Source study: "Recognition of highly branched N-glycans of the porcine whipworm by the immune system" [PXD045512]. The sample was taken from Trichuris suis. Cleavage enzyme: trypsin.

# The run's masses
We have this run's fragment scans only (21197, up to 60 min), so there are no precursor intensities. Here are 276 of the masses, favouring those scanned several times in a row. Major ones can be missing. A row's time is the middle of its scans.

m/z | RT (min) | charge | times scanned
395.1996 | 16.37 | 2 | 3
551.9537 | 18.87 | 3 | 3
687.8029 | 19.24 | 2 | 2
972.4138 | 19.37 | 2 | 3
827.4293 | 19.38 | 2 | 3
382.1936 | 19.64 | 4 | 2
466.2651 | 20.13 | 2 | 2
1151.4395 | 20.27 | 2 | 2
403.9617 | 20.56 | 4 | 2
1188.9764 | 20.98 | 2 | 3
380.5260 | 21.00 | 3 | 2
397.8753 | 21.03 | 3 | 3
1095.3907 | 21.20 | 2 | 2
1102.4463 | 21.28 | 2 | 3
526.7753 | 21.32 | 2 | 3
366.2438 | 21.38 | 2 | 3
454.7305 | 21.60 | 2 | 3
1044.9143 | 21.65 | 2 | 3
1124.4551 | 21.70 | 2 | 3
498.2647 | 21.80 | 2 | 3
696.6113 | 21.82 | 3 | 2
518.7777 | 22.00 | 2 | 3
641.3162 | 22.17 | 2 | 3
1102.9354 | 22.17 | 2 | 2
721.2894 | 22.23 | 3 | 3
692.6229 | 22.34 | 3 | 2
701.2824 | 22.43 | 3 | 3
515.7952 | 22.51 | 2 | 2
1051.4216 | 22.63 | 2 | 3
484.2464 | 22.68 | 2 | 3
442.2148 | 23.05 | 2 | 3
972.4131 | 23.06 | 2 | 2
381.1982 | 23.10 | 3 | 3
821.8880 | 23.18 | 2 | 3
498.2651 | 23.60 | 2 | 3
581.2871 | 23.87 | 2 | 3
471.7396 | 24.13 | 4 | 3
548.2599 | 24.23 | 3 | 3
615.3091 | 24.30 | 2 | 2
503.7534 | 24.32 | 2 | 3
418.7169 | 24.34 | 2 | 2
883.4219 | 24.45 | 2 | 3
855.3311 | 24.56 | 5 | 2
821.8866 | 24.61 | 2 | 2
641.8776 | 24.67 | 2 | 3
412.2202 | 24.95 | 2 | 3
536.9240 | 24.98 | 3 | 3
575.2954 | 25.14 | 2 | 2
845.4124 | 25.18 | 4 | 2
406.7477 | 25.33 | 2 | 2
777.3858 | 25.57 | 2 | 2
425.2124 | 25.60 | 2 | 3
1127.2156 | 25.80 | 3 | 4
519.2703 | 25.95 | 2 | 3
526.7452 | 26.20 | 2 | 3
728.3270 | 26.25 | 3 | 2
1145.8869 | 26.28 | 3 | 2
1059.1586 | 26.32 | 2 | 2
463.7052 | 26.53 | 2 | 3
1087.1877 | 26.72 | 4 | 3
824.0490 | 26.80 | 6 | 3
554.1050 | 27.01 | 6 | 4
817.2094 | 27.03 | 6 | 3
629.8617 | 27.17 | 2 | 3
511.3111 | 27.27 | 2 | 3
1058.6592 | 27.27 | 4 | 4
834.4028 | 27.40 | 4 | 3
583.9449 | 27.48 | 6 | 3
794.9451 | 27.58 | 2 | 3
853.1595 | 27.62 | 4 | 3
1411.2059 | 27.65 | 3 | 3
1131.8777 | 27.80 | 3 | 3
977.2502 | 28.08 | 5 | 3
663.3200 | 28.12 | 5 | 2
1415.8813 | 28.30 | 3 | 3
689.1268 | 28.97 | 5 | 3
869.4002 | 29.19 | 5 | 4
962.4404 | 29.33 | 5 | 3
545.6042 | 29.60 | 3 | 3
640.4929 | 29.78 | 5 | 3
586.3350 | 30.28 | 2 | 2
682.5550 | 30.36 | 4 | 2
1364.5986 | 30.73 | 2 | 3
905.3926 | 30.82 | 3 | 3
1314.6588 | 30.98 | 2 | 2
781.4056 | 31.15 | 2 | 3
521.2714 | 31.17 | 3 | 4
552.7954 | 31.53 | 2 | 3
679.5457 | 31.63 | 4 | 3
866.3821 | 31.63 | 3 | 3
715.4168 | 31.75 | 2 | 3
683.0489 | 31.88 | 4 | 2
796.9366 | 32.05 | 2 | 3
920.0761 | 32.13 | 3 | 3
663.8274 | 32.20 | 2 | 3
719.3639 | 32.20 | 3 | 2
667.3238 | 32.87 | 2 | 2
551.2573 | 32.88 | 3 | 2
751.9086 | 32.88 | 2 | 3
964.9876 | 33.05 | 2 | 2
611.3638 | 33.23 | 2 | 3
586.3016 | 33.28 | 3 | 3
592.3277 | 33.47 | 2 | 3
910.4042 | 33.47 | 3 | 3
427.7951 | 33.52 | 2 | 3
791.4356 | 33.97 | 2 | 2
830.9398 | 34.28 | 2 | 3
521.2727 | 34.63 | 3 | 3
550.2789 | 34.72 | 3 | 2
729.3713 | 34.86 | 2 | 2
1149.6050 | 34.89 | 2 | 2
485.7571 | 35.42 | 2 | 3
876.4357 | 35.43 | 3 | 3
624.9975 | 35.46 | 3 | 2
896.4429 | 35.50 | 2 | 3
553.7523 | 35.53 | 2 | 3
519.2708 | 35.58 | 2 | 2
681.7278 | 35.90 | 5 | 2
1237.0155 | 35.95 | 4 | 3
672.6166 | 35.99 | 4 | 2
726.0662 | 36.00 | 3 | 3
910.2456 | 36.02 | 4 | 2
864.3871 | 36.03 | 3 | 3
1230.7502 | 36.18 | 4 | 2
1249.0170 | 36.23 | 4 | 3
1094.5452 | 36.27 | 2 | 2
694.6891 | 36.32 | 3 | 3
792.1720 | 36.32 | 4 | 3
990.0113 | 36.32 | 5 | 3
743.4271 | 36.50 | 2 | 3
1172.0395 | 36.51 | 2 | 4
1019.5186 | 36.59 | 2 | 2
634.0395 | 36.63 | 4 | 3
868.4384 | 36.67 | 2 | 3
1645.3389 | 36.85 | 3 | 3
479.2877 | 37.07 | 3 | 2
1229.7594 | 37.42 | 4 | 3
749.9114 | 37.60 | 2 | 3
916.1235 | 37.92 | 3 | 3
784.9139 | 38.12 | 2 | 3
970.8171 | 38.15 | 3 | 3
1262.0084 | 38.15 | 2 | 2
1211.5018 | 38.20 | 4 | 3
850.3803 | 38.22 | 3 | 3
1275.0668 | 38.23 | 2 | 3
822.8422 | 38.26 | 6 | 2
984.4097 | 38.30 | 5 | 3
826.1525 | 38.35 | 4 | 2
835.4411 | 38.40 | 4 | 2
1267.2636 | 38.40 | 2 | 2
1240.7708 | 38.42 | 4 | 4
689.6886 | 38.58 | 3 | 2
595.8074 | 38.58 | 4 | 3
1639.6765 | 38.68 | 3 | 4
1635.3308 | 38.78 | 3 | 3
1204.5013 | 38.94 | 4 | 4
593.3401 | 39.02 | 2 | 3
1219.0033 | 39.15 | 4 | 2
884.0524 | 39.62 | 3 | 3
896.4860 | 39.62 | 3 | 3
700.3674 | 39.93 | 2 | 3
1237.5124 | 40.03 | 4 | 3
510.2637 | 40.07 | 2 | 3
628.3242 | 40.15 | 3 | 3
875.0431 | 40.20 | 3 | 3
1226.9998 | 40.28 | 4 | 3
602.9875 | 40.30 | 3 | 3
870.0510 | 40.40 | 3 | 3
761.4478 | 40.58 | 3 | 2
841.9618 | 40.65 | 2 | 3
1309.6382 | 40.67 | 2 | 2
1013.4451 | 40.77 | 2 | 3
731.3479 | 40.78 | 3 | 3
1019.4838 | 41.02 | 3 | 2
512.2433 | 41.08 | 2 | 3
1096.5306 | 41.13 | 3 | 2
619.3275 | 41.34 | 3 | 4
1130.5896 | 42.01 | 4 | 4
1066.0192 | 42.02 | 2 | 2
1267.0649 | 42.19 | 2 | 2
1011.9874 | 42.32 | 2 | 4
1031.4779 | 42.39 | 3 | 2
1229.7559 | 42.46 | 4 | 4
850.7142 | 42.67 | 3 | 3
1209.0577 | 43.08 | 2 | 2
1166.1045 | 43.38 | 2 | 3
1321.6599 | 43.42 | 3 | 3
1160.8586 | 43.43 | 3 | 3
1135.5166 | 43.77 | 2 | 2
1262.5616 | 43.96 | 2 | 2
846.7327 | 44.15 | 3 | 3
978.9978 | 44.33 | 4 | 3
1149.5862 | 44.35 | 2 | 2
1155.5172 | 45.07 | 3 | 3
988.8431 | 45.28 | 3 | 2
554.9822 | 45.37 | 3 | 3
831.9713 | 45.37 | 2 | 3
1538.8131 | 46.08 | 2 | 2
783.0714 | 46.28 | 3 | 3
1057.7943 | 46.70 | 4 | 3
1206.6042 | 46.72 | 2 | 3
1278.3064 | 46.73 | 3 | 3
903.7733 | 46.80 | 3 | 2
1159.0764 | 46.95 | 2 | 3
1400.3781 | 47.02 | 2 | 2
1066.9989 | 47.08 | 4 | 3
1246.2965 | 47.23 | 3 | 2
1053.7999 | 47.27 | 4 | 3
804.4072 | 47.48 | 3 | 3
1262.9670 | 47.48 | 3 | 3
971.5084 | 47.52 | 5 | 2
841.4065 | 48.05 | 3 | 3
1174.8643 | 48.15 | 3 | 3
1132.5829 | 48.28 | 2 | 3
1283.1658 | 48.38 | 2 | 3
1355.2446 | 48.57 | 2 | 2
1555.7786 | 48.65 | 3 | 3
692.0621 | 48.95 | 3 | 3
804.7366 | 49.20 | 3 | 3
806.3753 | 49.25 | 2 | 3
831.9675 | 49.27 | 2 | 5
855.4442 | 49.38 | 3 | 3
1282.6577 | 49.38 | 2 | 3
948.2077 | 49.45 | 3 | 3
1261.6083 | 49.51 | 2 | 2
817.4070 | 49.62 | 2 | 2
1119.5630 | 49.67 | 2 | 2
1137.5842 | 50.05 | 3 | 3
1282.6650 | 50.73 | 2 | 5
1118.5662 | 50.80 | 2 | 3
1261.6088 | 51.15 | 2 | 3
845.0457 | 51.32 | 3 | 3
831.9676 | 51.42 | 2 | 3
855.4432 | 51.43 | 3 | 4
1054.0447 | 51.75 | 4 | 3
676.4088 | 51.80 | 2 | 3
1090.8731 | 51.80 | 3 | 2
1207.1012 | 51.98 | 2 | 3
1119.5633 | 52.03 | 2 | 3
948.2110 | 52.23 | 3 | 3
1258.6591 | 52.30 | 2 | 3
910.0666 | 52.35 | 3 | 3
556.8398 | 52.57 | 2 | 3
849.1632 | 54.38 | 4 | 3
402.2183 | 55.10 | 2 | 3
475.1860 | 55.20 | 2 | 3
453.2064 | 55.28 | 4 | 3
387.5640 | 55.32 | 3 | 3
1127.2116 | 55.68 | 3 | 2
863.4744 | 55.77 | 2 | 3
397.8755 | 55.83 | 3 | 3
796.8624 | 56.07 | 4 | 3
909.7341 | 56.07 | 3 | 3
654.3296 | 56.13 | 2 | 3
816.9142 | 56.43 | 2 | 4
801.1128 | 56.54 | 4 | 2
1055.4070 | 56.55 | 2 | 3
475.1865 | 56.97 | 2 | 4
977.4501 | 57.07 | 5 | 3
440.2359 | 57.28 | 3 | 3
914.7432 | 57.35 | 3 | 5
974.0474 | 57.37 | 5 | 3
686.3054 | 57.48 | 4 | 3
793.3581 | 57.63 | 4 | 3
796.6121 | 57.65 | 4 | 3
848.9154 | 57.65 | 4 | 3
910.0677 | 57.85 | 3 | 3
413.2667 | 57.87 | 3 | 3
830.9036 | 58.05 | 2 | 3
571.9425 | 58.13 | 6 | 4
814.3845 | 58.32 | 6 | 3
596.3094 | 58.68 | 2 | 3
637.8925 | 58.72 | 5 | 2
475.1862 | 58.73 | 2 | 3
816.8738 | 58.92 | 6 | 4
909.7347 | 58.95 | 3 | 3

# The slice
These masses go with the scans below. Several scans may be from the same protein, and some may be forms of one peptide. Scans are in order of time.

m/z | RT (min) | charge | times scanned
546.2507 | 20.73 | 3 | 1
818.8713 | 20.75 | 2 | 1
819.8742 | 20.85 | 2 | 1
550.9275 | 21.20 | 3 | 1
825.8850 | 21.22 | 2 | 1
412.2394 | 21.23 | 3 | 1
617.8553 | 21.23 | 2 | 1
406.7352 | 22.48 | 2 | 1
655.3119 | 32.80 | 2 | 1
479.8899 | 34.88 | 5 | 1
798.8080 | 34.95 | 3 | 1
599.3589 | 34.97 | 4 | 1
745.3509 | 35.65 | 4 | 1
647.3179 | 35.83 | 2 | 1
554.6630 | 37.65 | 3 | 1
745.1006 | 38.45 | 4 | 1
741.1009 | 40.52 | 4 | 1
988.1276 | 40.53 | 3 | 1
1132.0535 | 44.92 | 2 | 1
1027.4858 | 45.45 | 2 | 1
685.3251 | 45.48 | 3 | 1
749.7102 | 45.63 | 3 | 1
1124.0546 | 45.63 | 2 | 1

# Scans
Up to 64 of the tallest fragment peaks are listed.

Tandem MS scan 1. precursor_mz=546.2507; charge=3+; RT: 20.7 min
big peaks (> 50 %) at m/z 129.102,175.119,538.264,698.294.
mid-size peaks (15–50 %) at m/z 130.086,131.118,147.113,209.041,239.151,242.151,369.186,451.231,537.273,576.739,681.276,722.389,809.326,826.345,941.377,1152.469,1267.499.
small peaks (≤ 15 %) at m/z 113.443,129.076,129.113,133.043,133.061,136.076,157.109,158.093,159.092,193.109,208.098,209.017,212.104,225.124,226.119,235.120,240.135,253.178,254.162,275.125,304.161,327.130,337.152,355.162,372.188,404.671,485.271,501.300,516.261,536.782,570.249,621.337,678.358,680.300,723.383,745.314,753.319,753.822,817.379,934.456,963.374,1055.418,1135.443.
Matched peaks:
  175.119 y1
  304.161 y2
  451.231 y3
  226.119 y3^2+
  538.264 y4
  698.294 y5
  826.345 y6
  941.377 y7
  1055.418 y8
  1152.469 y9
  576.739 y9^2+
  1267.499 y10
  242.151 b2
  485.271 b4
  157.109 y1-H2O
  158.093 y1-NH3
  809.326 y6-NH3
  404.671 y6-H2O^2+
  1135.443 y9-NH3
  753.319 y12-H2O^2+
  753.822 y12-NH3^2+
  225.124 b2-NH3
  678.358 b6-H2O
  212.104 internal-PN
  327.130 internal-DPN
  372.188 internal-QKD
  129.113 imm. R
  133.043 imm. C(cam)
Candidate: IQKDPNDQC[Carbamidomethyl]SFER [99%]
Source protein: Aspartyl aminopeptidase (M514_06075, A0A085NKB6)

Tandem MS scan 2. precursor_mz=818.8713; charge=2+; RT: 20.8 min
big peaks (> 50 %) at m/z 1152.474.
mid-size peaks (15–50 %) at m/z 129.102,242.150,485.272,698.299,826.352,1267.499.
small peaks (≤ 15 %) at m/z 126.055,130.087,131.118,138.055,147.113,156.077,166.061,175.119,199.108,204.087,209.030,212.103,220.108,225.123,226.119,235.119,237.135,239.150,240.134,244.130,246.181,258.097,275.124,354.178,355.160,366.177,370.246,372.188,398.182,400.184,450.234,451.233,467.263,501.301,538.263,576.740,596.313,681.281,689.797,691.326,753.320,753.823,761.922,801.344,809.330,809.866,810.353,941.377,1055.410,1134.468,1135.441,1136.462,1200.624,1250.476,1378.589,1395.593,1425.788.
The same neutral mass as scan 1, in a different charge state and at about the same time. Recurring here: that scan's y3, y4, y5, y6, y7, y9, y9^2+ and y10.
Matched peaks:
  175.119 y1
  451.233 y3
  538.263 y4
  698.299 y5
  826.352 y6
  941.377 y7
  1152.474 y9
  576.740 y9^2+
  1267.499 y10
  1395.593 y11
  242.150 b2
  370.246 b3
  485.272 b4
  809.330 y6-NH3
  1134.468 y9-H2O
  1135.441 y9-NH3
  1250.476 y10-NH3
  753.320 y12-H2O^2+
  753.823 y12-NH3^2+
  225.123 b2-NH3
  467.263 b4-H2O
  809.866 parent-H2O^2+
  810.353 parent-NH3^2+
  212.103 internal-PN
  244.130 internal-KD
  372.188 internal-QKD
Candidate: IQKDPNDQC[Carbamidomethyl]SFER [99%]
Source protein: Aspartyl aminopeptidase (M514_06075, A0A085NKB6)

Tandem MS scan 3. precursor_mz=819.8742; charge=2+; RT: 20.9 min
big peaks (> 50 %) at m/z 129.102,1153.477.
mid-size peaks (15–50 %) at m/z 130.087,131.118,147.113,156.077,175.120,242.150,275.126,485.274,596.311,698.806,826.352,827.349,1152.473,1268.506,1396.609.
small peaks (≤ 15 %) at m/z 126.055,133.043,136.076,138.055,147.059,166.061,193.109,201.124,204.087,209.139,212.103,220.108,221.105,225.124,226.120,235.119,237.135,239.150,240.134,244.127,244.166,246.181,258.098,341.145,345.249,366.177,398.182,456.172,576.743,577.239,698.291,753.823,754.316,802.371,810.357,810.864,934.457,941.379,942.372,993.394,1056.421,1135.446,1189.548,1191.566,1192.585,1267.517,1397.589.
Matched peaks:
  175.120 y1
  698.291 y5
  826.352 y6
  941.379 y7
  1152.473 y9
  576.743 y9^2+
  1267.517 y10
  242.150 b2
  485.274 b4
  1135.446 y9-NH3
  753.823 y12-NH3^2+
  225.124 b2-NH3
  810.357 parent-NH3^2+
  133.043 imm. C(cam)
  577.239 y9^2+ iso1
  810.864 parent-NH3^2+ iso1
  827.349 y6 iso1
  1153.477 y9 iso1
Candidate: IQKDPNDQC[Carbamidomethyl]SFER isolated at M+2 [90%] / IQKDPN[Deamidated]DQC[Carbamidomethyl]SFER isolated at M+1 [5%]
The 1 Da shift has two readings: isotope or deamidation.
Source protein: Aspartyl aminopeptidase (M514_06075, A0A085NKB6)

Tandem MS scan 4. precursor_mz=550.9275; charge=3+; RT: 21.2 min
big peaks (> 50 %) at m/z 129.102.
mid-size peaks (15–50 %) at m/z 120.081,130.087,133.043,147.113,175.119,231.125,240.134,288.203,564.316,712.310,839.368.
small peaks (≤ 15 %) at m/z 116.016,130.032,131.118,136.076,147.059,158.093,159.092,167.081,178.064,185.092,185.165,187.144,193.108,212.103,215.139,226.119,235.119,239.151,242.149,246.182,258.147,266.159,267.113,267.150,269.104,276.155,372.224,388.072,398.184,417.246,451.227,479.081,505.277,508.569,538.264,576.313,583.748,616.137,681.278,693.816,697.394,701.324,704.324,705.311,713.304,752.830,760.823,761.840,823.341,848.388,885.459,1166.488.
Relative to scan 1, this peptide measures about 14.03 Da heavier. Shared peaks include that scan's b2, y1, y3, y3^2+ and y4. Shifted by that mass, divided by the ion's charge: scan 1's y5 to 712.310, y9 to 1166.488, y9^2+ to 583.748.
Matched peaks:
  175.119 y1
  451.227 y3
  226.119 y3^2+
  538.264 y4
  712.310 y5
  1166.488 y9
  583.748 y9^2+
  705.311 y11^2+
  242.149 b2
  158.093 y1-NH3
  823.341 y6-NH3
  760.823 y12-NH3^2+
  564.316 b5-H2O
  120.081 imm. F
Candidate: IQKDPNDQC[Propionamide]SFER [90%]
Source protein: Aspartyl aminopeptidase (M514_06075, A0A085NKB6)

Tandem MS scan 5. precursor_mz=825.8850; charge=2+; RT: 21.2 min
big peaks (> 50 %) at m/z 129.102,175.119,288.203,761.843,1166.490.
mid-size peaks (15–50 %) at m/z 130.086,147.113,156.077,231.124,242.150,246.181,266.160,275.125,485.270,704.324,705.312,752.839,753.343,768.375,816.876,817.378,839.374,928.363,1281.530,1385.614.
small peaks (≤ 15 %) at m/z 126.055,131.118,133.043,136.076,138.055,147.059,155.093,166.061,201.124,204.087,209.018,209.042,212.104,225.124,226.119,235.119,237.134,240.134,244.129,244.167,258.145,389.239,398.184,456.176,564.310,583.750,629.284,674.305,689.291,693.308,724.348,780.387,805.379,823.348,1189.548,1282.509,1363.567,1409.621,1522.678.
Matched peaks:
  175.119 y1
  1166.490 y9
  583.750 y9^2+
  1281.530 y10
  1409.621 y11
  705.312 y11^2+
  242.150 b2
  485.270 b4
  823.348 y6-NH3
  225.124 b2-NH3
  564.310 b5-H2O
  816.876 parent-H2O^2+
  817.378 parent-NH3^2+
  133.043 imm. C(cam)
Candidate: IQKDPNDQC[Carbamidomethyl]SFE[Methyl]R [25%] / IQKDPND[Methyl]QC[Carbamidomethyl]SFER [10%]
The site of the modification is ambiguous.
Source protein: Aspartyl aminopeptidase (M514_06075, A0A085NKB6), if the peptide is right

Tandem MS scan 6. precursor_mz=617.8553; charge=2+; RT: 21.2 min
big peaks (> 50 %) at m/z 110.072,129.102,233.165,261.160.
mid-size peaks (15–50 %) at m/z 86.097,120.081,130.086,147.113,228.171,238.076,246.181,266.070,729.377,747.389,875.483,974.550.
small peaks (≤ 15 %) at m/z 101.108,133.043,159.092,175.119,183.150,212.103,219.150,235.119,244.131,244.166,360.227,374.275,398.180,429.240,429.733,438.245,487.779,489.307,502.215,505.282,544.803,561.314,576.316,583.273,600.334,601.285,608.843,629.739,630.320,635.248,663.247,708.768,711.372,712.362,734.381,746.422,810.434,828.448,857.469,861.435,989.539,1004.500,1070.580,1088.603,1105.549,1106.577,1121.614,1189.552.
Matched peaks:
  147.113 y1
  246.181 y2
  374.275 y3
  489.307 y4
  747.389 y6
  875.483 y7
  438.245 y7^2+
  974.550 y8
  487.779 y8^2+
  1121.614 y9
  561.314 y9^2+
  261.160 b2
  360.227 b3
  861.435 b7
  989.539 b8
  1088.603 b9
  544.803 b9^2+
  129.102 y1-H2O
  130.086 y1-NH3
  228.171 y2-H2O
  857.469 y7-H2O
  429.240 y7-H2O^2+
  429.733 y7-NH3^2+
  600.334 b5-NH3
  729.377 b6-NH3
  1070.580 b9-H2O
  233.165 a2
  244.131 internal-DK
  502.215 internal-KEED
  86.097 imm. L/I
  101.108 imm. K
  120.081 imm. F
Candidate: LFVKEEDKVK [99%]
Source protein: Aspartyl aminopeptidase (M514_06075, A0A085NKB6)

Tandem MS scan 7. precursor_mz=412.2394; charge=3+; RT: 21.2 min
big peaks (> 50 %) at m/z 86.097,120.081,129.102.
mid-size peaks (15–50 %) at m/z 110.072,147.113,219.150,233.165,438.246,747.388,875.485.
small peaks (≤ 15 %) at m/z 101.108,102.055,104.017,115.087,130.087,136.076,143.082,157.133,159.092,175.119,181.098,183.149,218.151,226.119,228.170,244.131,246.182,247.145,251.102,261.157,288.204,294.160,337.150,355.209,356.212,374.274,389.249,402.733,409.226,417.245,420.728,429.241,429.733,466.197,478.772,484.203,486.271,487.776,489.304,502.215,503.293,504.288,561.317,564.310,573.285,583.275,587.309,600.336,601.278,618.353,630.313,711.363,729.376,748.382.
The same neutral mass as scan 6, in a different charge state and at about the same time. The peaks in common include that scan's y2, y3, y4, y6, y7, y7^2+, y8^2+ and y9^2+.
Matched peaks:
  147.113 y1
  246.182 y2
  374.274 y3
  489.304 y4
  618.353 y5
  747.388 y6
  875.485 y7
  438.246 y7^2+
  487.776 y8^2+
  561.317 y9^2+
  261.157 b2
  129.102 y1-H2O
  130.087 y1-NH3
  228.170 y2-H2O
  429.241 y7-H2O^2+
  429.733 y7-NH3^2+
  478.772 y8-H2O^2+
  600.336 b5-NH3
  729.376 b6-NH3
  486.271 b8-H2O^2+
  233.165 a2
  219.150 internal-FV-CO
  244.131 internal-DK
  247.145 internal-FV
  502.215 internal-KEED
  86.097 imm. L/I
  101.108 imm. K
  102.055 imm. E
  120.081 imm. F
Candidate: LFVKEEDKVK [99%]
Source protein: Aspartyl aminopeptidase (M514_06075, A0A085NKB6)

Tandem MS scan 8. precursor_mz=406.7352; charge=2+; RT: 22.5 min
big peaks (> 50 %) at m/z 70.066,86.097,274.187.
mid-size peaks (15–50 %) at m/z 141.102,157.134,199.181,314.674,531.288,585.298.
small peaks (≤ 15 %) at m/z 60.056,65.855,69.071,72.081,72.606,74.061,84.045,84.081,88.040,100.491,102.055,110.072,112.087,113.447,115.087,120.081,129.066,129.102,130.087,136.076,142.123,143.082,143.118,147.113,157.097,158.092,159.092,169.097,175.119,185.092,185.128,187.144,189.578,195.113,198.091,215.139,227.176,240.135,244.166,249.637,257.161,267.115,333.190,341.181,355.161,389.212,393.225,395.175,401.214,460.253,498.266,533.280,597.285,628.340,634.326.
Matched peaks:
  175.119 y1
  274.187 y2
  389.212 y3
  460.253 y4
  531.288 y5
  628.340 y6
  314.674 y6^2+
  185.128 b2
  158.092 y1-NH3
  257.161 y2-NH3
  157.134 a2
  115.087 internal-AA-CO
  141.102 internal-PA-CO
  143.082 internal-AA
  169.097 internal-PA
  240.135 internal-PAA
  355.161 internal-PAAD
  70.066 imm. P
  72.081 imm. V
  86.097 imm. L/I
  88.040 imm. D
  112.087 imm. R-NH3
Candidate: ALPAADVR [99%]
Source protein: Aspartyl aminopeptidase (M514_06075, A0A085NKB6)

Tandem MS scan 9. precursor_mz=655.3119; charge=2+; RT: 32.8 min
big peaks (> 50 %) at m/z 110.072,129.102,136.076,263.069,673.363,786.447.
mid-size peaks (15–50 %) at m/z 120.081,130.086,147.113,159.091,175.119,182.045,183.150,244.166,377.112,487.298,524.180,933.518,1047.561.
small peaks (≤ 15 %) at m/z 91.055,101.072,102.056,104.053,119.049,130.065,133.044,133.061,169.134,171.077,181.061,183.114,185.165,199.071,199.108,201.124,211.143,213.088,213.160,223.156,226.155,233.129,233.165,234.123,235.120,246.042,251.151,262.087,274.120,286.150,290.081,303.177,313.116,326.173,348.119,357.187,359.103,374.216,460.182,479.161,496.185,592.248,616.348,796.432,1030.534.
Matched peaks:
  175.119 y1
  303.177 y2
  374.216 y3
  487.298 y4
  616.348 y5
  673.363 y6
  786.447 y7
  933.518 y8
  1047.561 y9
  263.069 b2
  377.112 b3
  524.180 b4
  286.150 y2-NH3
  357.187 y3-NH3
  1030.534 y9-NH3
  199.071 b2-CH4SO
  313.116 b3-CH4SO
  359.103 b3-H2O
  460.182 b4-CH4SO
  496.185 a4
  262.087 internal-M[Oxidation]N
  101.072 imm. Q
  102.056 imm. E
  104.053 imm. M
  120.081 imm. F
Candidate: DM[Oxidation]NFIGEIAQR [99%]
Source protein: Aspartyl aminopeptidase (M514_06075, A0A085NKB6)

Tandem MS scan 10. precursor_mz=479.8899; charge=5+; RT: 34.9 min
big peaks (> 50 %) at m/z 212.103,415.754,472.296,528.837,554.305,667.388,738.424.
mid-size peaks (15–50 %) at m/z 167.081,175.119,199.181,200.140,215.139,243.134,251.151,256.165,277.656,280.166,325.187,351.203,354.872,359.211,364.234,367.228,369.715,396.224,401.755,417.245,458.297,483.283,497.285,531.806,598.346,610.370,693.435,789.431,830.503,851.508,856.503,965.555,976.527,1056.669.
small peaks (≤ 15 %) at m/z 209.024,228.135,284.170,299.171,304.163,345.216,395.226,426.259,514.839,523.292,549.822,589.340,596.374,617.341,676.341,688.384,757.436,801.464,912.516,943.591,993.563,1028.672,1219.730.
Matched peaks:
  175.119 y1
  304.163 y2
  417.245 y3
  554.305 y4
  277.656 y4^2+
  667.388 y5
  738.424 y6
  369.715 y6^2+
  851.508 y7
  426.259 y7^2+
  965.555 y8
  483.283 y8^2+
  531.806 y9^2+
  354.872 y9^3+
  364.234 b3
  367.228 b6^2+
  830.503 b7
  415.754 b7^2+
  943.591 b8
  472.296 b8^2+
  1056.669 b9
  528.837 b9^2+
  1219.730 b10
  610.370 b10^2+
  523.292 y9-NH3^2+
  199.181 a2
  1028.672 a9
  200.140 internal-NL-CO
  212.103 internal-PN
  215.139 internal-LE-CO
  228.135 internal-NL
  243.134 internal-LE
  251.151 internal-IH
  299.171 internal-NLA
  325.187 internal-IPN
  396.224 internal-PNLA
Candidate: LIHVNRPILYIPNLAIHLER isolated at M+1 [99%]
Source protein: Aspartyl aminopeptidase (M514_06075, A0A085NKB6)

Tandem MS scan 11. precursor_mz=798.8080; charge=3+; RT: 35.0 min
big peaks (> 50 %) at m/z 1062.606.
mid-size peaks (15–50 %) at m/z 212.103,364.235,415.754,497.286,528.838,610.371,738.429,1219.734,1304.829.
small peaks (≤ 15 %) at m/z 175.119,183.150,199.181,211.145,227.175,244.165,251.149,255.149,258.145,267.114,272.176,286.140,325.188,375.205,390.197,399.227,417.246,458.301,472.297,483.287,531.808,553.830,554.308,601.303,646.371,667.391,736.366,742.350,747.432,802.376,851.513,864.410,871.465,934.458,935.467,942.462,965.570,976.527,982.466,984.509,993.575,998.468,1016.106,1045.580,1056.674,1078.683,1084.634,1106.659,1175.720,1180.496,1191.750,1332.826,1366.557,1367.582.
Matched peaks:
  175.119 y1
  417.246 y3
  554.308 y4
  667.391 y5
  738.429 y6
  851.513 y7
  965.570 y8
  483.287 y8^2+
  1062.606 y9
  531.808 y9^2+
  1016.106 y17^2+
  1084.634 y18^2+
  227.175 b2
  364.235 b3
  415.754 b7^2+
  472.297 b8^2+
  1056.674 b9
  528.838 b9^2+
  1219.734 b10
  610.371 b10^2+
  1332.826 b11
  325.188 y5-H2O^2+
  1045.580 y9-NH3
  199.181 a2
  1304.829 a11
  183.150 internal-PI-CO
  211.145 internal-PI
  212.103 internal-PN
  251.149 internal-IH
  646.371 internal-PNLAIH
Candidate: LIHVNRPILYIPNLAIHLER [99%]
Source protein: Aspartyl aminopeptidase (M514_06075, A0A085NKB6)

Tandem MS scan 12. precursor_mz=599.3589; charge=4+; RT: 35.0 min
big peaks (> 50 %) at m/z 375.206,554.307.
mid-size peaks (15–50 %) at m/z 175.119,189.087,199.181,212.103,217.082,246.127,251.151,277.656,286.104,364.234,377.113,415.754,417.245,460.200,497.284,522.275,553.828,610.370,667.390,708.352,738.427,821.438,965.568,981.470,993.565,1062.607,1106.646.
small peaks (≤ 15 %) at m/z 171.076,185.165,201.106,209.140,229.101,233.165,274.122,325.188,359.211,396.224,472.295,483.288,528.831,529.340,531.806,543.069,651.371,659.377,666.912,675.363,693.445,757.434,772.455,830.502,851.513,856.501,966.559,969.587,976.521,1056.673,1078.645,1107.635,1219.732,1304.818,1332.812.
The same neutral mass as scan 11, at another charge and at about the same time. The peaks in common include that scan's y1, y3, y4, y5, y6, y7, y9 and y9^2+.
Matched peaks:
  175.119 y1
  417.245 y3
  554.307 y4
  277.656 y4^2+
  667.390 y5
  738.427 y6
  851.513 y7
  1062.607 y9
  531.806 y9^2+
  966.559 y16^2+
  364.234 b3
  830.502 b7
  415.754 b7^2+
  472.295 b8^2+
  1056.673 b9
  528.831 b9^2+
  1219.732 b10
  610.370 b10^2+
  1332.812 b11
  666.912 b11^2+
  772.455 b13^2+
  325.188 y5-H2O^2+
  199.181 a2
  1304.818 a11
  212.103 internal-PN
  251.151 internal-IH
  396.224 internal-PNLA
Candidate: LIHVNRPILYIPNLAIHLER [99%]
Source protein: Aspartyl aminopeptidase (M514_06075, A0A085NKB6)

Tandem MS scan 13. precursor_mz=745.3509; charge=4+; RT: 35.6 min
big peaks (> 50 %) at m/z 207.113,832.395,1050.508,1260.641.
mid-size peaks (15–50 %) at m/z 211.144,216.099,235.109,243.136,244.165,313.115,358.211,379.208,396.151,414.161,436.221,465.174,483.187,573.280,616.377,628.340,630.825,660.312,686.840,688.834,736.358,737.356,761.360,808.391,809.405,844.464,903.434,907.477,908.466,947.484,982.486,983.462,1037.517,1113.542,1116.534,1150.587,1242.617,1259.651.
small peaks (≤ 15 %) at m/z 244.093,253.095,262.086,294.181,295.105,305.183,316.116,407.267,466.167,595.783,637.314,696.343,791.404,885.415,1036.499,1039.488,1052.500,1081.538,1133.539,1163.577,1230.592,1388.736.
Matched peaks:
  305.183 y3
  436.221 y4
  573.280 y5
  660.312 y6
  761.360 y7
  832.395 y8
  903.434 y9
  1050.508 y10
  1163.577 y11
  1260.641 y12
  630.825 y12^2+
  1388.736 y13
  982.486 y18^2+
  885.415 y9-H2O
  1242.617 y12-H2O
  313.115 b3-H2O
  414.161 b4-H2O
  316.116 internal-EDA
  358.211 internal-PIF
Candidate: ESNTSFSFNM[Oxidation]EDALKPIFAATSHMSAK isolated at M+1 [95%] / ESNTSFSFN[Deamidated]M[Oxidation]EDALKPIFAATSHMSAK [5%]
The 1 Da shift has two readings: isotope or deamidation.
Source protein: Aspartyl aminopeptidase (M514_06075, A0A085NKB6)

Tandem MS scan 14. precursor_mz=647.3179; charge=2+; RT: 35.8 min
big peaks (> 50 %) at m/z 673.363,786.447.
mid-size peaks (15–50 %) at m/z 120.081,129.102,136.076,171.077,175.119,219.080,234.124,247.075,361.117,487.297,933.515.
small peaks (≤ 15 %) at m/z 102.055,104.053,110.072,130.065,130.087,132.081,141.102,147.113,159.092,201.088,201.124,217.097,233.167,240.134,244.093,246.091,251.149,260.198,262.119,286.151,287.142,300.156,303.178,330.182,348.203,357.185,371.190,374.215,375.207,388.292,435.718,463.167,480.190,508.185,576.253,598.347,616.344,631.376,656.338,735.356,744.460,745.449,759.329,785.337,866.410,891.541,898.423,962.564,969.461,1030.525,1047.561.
Compared with scan 9, this peptide measures about 15.99 Da lighter. Shared peaks include that scan's y2, y3, y4, y5, y6, y7, y8 and y9. Moved by the same mass: that scan's b2 to 247.075, b3 to 361.117, b4 to 508.185.
Matched peaks:
  175.119 y1
  303.178 y2
  374.215 y3
  487.297 y4
  616.344 y5
  673.363 y6
  786.447 y7
  933.515 y8
  1047.561 y9
  247.075 b2
  361.117 b3
  508.185 b4
  286.151 y2-NH3
  357.185 y3-NH3
  656.338 y6-NH3
  1030.525 y9-NH3
  219.080 a2
  480.190 a4
  234.124 internal-NF-CO
  246.091 internal-MN
  262.119 internal-NF
  300.156 internal-IGE
  371.190 internal-GEIA
  102.055 imm. E
  104.053 imm. M
  120.081 imm. F
Candidate: DMNFIGEIAQR [99%]
Source protein: Aspartyl aminopeptidase (M514_06075, A0A085NKB6)

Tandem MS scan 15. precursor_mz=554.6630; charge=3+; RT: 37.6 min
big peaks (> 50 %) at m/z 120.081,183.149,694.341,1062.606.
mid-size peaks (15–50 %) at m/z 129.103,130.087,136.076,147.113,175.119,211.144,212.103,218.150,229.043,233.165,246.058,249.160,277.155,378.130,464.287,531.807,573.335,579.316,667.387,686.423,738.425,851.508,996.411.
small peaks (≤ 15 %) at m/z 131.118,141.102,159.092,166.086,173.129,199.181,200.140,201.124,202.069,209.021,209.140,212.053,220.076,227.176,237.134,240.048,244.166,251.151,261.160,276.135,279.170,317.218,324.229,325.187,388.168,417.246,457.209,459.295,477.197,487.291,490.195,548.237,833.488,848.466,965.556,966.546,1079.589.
Relative to scan 11, this peptide measures about 732.43 Da lighter. Recurring here: that scan's y1, y3, y5, y6, y7, y8, y9 and y9^2+. Shifted by that mass: that scan's b10 to 487.291 (b4 here).
Matched peaks:
  175.119 y1
  417.246 y3
  667.387 y5
  738.425 y6
  851.508 y7
  965.556 y8
  1062.606 y9
  531.807 y9^2+
  211.144 b2
  324.229 b3
  487.291 b4
  183.149 a2
  459.295 a4
  325.187 internal-IPN
  136.076 imm. Y
Candidate: PILYIPNLAIHLER [99%]
Source protein: Aspartyl aminopeptidase (M514_06075, A0A085NKB6)

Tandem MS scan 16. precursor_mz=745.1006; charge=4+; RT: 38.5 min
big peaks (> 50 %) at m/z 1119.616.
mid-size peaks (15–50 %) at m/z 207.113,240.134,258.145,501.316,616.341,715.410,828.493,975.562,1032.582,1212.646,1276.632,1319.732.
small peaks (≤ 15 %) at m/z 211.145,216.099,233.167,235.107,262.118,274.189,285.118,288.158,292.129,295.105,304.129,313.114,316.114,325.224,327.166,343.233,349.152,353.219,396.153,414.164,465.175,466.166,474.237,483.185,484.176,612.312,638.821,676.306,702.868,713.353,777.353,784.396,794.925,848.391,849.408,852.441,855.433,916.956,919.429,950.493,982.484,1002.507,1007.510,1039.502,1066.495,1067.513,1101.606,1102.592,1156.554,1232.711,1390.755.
Matched peaks:
  676.306 y6
  777.353 y7
  848.391 y8
  919.429 y9
  1066.495 y10
  1276.632 y12
  638.821 y12^2+
  702.868 y13^2+
  794.925 y15^2+
  852.441 y16^2+
  916.956 y17^2+
  982.484 y18^2+
  1039.502 y19^2+
  1156.554 y21^2+
  849.408 y23^3+
  288.158 y3-NH3
  612.312 y6-CH4SO
  713.353 y7-CH4SO
  784.396 y8-CH4SO
  855.433 y9-CH4SO
  1007.510 y19-CH4SO^2+
  313.114 b3-H2O
  414.164 b4-H2O
Candidate: ESNTSFSFNMEDALKPIFAATSHM[Oxidation]SAK [99%]
Source protein: Aspartyl aminopeptidase (M514_06075, A0A085NKB6)
Probable second peptide in the scan: VASISGFLVDNIVR, charge 2, m/z 745.42; its peaks: b3 258.145, y2 274.189, y4 501.316, y5 616.341, y6 715.410, y7 828.493, y8 975.562, y9 1032.582, y10 1119.616, y12 1319.732

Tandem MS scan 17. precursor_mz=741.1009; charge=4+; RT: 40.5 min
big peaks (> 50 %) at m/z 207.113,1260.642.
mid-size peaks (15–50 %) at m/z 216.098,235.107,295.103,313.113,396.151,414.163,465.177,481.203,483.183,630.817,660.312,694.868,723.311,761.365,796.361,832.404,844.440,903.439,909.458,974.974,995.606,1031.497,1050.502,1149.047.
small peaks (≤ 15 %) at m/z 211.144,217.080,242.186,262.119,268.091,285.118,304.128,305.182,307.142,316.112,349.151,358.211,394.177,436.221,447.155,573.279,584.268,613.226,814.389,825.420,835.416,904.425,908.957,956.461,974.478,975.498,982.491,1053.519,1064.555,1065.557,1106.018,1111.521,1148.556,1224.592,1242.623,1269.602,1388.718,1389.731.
Relative to scan 16, this peptide measures about 16.00 Da lighter. Shifted by that mass: that scan's y6 to 660.312, y7 to 761.365, y8 to 832.404, y9 to 903.439, y10 to 1050.502.
Matched peaks:
  305.182 y3
  436.221 y4
  573.279 y5
  660.312 y6
  761.365 y7
  832.404 y8
  903.439 y9
  1050.502 y10
  1260.642 y12
  630.817 y12^2+
  1388.718 y13
  694.868 y13^2+
  844.440 y16^2+
  908.957 y17^2+
  974.478 y18^2+
  1031.497 y19^2+
  1148.556 y21^2+
  217.080 b2
  956.461 b17^2+
  814.389 y8-H2O
  1242.623 y12-H2O
  313.113 b3-H2O
  414.163 b4-H2O
  207.113 internal-SF-CO
  211.144 internal-PI
  216.098 internal-NT
  235.107 internal-SF
  242.186 internal-LK
  262.119 internal-FN
  316.112 internal-EDA
  349.151 internal-SFN
  358.211 internal-PIF
  447.155 internal-MEDA
  909.458 y17^2+ iso1
  974.974 y18^2+ iso1
  1149.047 y21^2+ iso1
  1389.731 y13 iso1
Candidate: ESNTSFSFNMEDALKPIFAATSHMSAK [99%]
Source protein: Aspartyl aminopeptidase (M514_06075, A0A085NKB6)

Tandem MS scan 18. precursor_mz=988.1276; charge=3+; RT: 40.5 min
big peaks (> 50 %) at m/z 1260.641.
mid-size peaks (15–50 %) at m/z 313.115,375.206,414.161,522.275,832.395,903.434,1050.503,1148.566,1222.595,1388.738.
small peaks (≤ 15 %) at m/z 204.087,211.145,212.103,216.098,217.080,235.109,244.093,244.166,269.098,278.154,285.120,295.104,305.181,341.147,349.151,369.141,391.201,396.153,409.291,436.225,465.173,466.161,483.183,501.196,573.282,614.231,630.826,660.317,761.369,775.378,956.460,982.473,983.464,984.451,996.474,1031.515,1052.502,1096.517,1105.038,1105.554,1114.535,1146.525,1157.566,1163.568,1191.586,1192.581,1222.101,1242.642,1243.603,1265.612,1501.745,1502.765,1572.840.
Matched peaks:
  305.181 y3
  436.225 y4
  573.282 y5
  660.317 y6
  761.369 y7
  832.395 y8
  903.434 y9
  1050.503 y10
  1163.568 y11
  1260.641 y12
  630.826 y12^2+
  1388.738 y13
  1572.840 y15
  1031.515 y19^2+
  1105.038 y20^2+
  1148.566 y21^2+
  1222.101 y22^2+
  1265.612 y23^2+
  217.080 b2
  956.460 b17^2+
  1242.642 y12-H2O
  1243.603 y12-NH3
  1096.517 y20-NH3^2+
  313.115 b3-H2O
  414.161 b4-H2O
  501.196 b5-H2O
  211.145 internal-PI
  216.098 internal-NT
  235.109 internal-SF
  349.151 internal-SFN
  1222.595 y22^2+ iso1
Candidate: ESNTSFSFNMEDALKPIFAATSHMSAK isolated at M+1 [99%]
Source protein: Aspartyl aminopeptidase (M514_06075, A0A085NKB6)

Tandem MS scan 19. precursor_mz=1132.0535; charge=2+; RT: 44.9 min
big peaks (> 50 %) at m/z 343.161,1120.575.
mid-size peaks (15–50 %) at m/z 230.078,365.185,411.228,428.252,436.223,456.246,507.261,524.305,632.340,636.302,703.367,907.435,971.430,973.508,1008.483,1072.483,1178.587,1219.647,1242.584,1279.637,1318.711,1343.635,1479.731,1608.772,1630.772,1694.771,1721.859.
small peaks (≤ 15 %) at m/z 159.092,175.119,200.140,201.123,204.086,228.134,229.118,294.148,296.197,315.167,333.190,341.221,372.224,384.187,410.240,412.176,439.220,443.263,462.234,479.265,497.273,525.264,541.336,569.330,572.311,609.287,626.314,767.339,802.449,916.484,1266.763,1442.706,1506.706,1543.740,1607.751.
Matched peaks:
  294.148 y2
  365.185 y3
  436.223 y4
  507.261 y5
  636.302 y6
  767.339 y7
  971.430 y9
  1072.483 y10
  1242.584 y12
  1343.635 y13
  1506.706 y14
  1607.751 y15
  1694.771 y16
  229.118 b2
  343.161 b3
  456.246 b4
  569.330 b5
  372.224 y4-CH4SO
  443.263 y5-CH4SO
  907.435 y9-CH4SO
  1008.483 y10-CH4SO
  1178.587 y12-CH4SO
  1279.637 y13-CH4SO
  1442.706 y14-CH4SO
  1543.740 y15-CH4SO
  1630.772 y16-CH4SO
  439.220 b4-NH3
  1479.731 b14-NH3
  201.123 a2
  315.167 a3
  428.252 a4
  541.336 a5
  341.221 internal-NLL
Candidate: LDNLLSTYTGLTGFMEAAAM[Oxidation]K [99%]
Source protein: Aspartyl aminopeptidase (M514_06075, A0A085NKB6)

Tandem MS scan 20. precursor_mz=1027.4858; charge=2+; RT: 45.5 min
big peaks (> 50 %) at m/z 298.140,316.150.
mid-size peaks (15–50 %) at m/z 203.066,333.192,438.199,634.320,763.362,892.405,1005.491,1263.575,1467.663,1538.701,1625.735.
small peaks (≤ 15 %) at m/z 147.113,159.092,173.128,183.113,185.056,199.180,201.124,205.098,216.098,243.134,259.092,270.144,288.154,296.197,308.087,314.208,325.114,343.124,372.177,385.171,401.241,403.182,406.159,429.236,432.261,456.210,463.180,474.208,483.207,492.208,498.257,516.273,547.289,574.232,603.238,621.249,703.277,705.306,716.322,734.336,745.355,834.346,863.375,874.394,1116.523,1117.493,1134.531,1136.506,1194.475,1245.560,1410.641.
Matched peaks:
  147.113 y1
  333.192 y2
  432.261 y3
  547.289 y4
  634.320 y5
  763.362 y6
  892.405 y7
  1005.491 y8
  1134.531 y9
  1263.575 y10
  1410.641 y11
  1467.663 y12
  734.336 y12^2+
  1538.701 y13
  1625.735 y14
  203.066 b2
  316.150 b3
  429.236 b4
  745.355 y6-H2O
  874.394 y7-H2O
  1116.523 y9-H2O
  1245.560 y10-H2O
  185.056 b2-H2O
  298.140 b3-H2O
  498.257 b5-H2O
  288.154 a3
  401.241 a4
  173.128 internal-SL-CO
  183.113 internal-SL-H2O
  201.124 internal-SL
  205.098 internal-GF
  216.098 internal-SAG
  243.134 internal-EL
  259.092 internal-EE
  296.197 internal-SLI-H2O
  314.208 internal-SLI
  372.177 internal-EEL
  406.159 internal-FEE
  463.180 internal-GFEE
  159.092 imm. W
Candidate: DSLISAGFEELEESDVWK [99%]
Source protein: Aspartyl aminopeptidase (M514_06075, A0A085NKB6)

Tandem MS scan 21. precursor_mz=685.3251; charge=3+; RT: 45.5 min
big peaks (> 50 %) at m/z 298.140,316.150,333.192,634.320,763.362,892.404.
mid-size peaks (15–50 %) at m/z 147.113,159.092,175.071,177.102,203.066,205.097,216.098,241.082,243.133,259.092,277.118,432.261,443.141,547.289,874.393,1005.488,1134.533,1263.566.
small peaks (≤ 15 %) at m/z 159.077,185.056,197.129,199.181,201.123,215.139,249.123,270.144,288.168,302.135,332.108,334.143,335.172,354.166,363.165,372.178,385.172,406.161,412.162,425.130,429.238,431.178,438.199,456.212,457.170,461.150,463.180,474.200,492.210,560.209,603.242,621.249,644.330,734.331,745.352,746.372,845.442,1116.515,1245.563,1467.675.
The same neutral mass as scan 20, in a different charge state and at about the same time. Shared peaks include that scan's y5, y6, y7, y8, y9, y10, y12 and y12^2+.
Matched peaks:
  147.113 y1
  333.192 y2
  432.261 y3
  547.289 y4
  634.320 y5
  763.362 y6
  892.404 y7
  1005.488 y8
  1134.533 y9
  1263.566 y10
  1467.675 y12
  734.331 y12^2+
  203.066 b2
  316.150 b3
  429.238 b4
  644.330 b7
  745.352 y6-H2O
  874.393 y7-H2O
  1116.515 y9-H2O
  1245.563 y10-H2O
  185.056 b2-H2O
  298.140 b3-H2O
  175.071 a2
  159.077 internal-SA
  177.102 internal-GF-CO
  201.123 internal-SL
  205.097 internal-GF
  215.139 internal-EL-CO
  216.098 internal-SAG
  241.082 internal-EE-H2O
  243.133 internal-EL
  249.123 internal-FE-CO
  259.092 internal-EE
  277.118 internal-FE
  302.135 internal-SDV
  332.108 internal-ESD
  334.143 internal-GFE
  354.166 internal-EEL-H2O
  363.165 internal-SAGF
  372.178 internal-EEL
  406.161 internal-FEE
  431.178 internal-ESDV
  461.150 internal-EESD
  463.180 internal-GFEE
  159.092 imm. W
Candidate: DSLISAGFEELEESDVWK [99%]
Source protein: Aspartyl aminopeptidase (M514_06075, A0A085NKB6)

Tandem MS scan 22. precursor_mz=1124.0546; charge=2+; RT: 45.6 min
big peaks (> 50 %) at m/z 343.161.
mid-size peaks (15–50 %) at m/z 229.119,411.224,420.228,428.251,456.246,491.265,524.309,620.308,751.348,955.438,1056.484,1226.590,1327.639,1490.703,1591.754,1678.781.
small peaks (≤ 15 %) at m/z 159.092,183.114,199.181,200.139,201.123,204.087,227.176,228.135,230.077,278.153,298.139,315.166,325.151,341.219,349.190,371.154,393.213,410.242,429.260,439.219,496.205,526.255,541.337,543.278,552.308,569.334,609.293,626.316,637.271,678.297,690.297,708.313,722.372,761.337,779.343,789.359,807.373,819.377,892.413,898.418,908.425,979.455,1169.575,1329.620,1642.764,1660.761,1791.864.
Relative to scan 19, the neutral mass is about 16.00 Da lighter. The peaks in common include that scan's b2, b3, b4 and b5. Moved by the same mass: that scan's y2 to 278.153, y3 to 349.190, y4 to 420.228, y5 to 491.265, y6 to 620.308.
Matched peaks:
  278.153 y2
  349.190 y3
  420.228 y4
  491.265 y5
  620.308 y6
  751.348 y7
  898.418 y8
  955.438 y9
  1056.484 y10
  1169.575 y11
  1226.590 y12
  1327.639 y13
  1490.703 y14
  1591.754 y15
  1678.781 y16
  1791.864 y17
  229.119 b2
  343.161 b3
  456.246 b4
  569.334 b5
  1660.761 y16-H2O
  325.151 b3-H2O
  439.219 b4-NH3
  552.308 b5-NH3
  201.123 a2
  315.166 a3
  428.251 a4
  541.337 a5
  199.181 internal-LL-CO
  200.139 internal-NL-CO
  227.176 internal-LL
  228.135 internal-NL
  230.077 internal-DN
  341.219 internal-NLL
Candidate: LDNLLSTYTGLTGFMEAAAMK [99%]
Source protein: Aspartyl aminopeptidase (M514_06075, A0A085NKB6)

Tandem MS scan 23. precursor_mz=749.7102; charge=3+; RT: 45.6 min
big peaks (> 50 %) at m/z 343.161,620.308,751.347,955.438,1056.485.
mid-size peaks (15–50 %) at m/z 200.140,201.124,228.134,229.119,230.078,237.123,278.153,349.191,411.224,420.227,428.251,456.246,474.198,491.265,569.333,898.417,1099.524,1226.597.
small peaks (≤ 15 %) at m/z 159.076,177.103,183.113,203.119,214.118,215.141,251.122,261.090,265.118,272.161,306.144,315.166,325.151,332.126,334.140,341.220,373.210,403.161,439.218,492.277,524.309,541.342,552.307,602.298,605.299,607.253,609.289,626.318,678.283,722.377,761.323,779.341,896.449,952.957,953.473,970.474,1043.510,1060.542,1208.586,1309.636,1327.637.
Same neutral mass as scan 22, at another charge and at about the same time. Recurring here: scan 22's y5, y6, y7, y8, y9, y10, y12 and y13.
Matched peaks:
  278.153 y2
  349.191 y3
  420.227 y4
  491.265 y5
  620.308 y6
  751.347 y7
  898.417 y8
  955.438 y9
  1056.485 y10
  1226.597 y12
  1327.637 y13
  229.119 b2
  343.161 b3
  456.246 b4
  569.333 b5
  602.298 y6-H2O
  1208.586 y12-H2O
  1309.636 y13-H2O
  325.151 b3-H2O
  439.218 b4-NH3
  552.307 b5-NH3
  1060.542 b10-H2O
  201.124 a2
  315.166 a3
  428.251 a4
  159.076 internal-TG
  200.140 internal-NL-CO
  214.118 internal-AAA
  215.141 internal-LT
  228.134 internal-NL
  230.078 internal-DN
  237.123 internal-TY-CO
  261.090 internal-ME
  265.118 internal-TY
  272.161 internal-TGL
  306.144 internal-TGF
  332.126 internal-MEA
  341.220 internal-NLL
  373.210 internal-TGLT
Candidate: LDNLLSTYTGLTGFMEAAAMK [90%]
Source protein: Aspartyl aminopeptidase (M514_06075, A0A085NKB6)

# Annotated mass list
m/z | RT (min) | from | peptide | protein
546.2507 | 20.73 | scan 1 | IQKDPNDQC[Carbamidomethyl]SFER | Aspartyl aminopeptidase (A0A085NKB6)
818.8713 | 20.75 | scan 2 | IQKDPNDQC[Carbamidomethyl]SFER | Aspartyl aminopeptidase (A0A085NKB6)
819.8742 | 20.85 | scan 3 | IQKDPNDQC[Carbamidomethyl]SFER isolated at M+2 | Aspartyl aminopeptidase (A0A085NKB6)
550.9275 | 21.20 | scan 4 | IQKDPNDQC[Propionamide]SFER | Aspartyl aminopeptidase (A0A085NKB6)
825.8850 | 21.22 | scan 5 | IQKDPNDQC[Carbamidomethyl]SFE[Methyl]R (only a guess) | Aspartyl aminopeptidase (A0A085NKB6), if the peptide is right
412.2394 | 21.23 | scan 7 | LFVKEEDKVK | Aspartyl aminopeptidase (A0A085NKB6)
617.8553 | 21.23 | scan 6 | LFVKEEDKVK | Aspartyl aminopeptidase (A0A085NKB6)
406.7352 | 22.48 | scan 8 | ALPAADVR | Aspartyl aminopeptidase (A0A085NKB6)
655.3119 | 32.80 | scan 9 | DM[Oxidation]NFIGEIAQR | Aspartyl aminopeptidase (A0A085NKB6)
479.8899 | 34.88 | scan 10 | LIHVNRPILYIPNLAIHLER isolated at M+1 | Aspartyl aminopeptidase (A0A085NKB6)
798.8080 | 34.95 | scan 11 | LIHVNRPILYIPNLAIHLER | Aspartyl aminopeptidase (A0A085NKB6)
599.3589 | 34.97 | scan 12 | LIHVNRPILYIPNLAIHLER | Aspartyl aminopeptidase (A0A085NKB6)
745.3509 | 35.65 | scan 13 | ESNTSFSFNM[Oxidation]EDALKPIFAATSHMSAK isolated at M+1 | Aspartyl aminopeptidase (A0A085NKB6)
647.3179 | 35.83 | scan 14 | DMNFIGEIAQR | Aspartyl aminopeptidase (A0A085NKB6)
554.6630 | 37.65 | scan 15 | PILYIPNLAIHLER | Aspartyl aminopeptidase (A0A085NKB6)
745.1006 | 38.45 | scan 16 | ESNTSFSFNMEDALKPIFAATSHM[Oxidation]SAK | Aspartyl aminopeptidase (A0A085NKB6)
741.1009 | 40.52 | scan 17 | ESNTSFSFNMEDALKPIFAATSHMSAK | Aspartyl aminopeptidase (A0A085NKB6)
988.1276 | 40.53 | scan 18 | ESNTSFSFNMEDALKPIFAATSHMSAK isolated at M+1 | Aspartyl aminopeptidase (A0A085NKB6)
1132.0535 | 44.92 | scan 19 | LDNLLSTYTGLTGFMEAAAM[Oxidation]K | Aspartyl aminopeptidase (A0A085NKB6)
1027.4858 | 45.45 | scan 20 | DSLISAGFEELEESDVWK | Aspartyl aminopeptidase (A0A085NKB6)
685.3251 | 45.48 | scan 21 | DSLISAGFEELEESDVWK | Aspartyl aminopeptidase (A0A085NKB6)
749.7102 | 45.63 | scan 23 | LDNLLSTYTGLTGFMEAAAMK | Aspartyl aminopeptidase (A0A085NKB6)
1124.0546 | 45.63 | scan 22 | LDNLLSTYTGLTGFMEAAAMK | Aspartyl aminopeptidase (A0A085NKB6)

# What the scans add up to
- Scans 1, 2, 3, 4, 6, 7, 8, 9, 10, 11, 12, 13, 14, 15, 16, 17, 18, 19, 20, 21, 22 and 23: 9 peptides of Aspartyl aminopeptidase (M514_06075, A0A085NKB6). These scans cover residues 5-12, 37-54, 126-135, 138-184, 201-211, 247-267 and 307-319 of its 458 residues. Scan 5 may belong here too.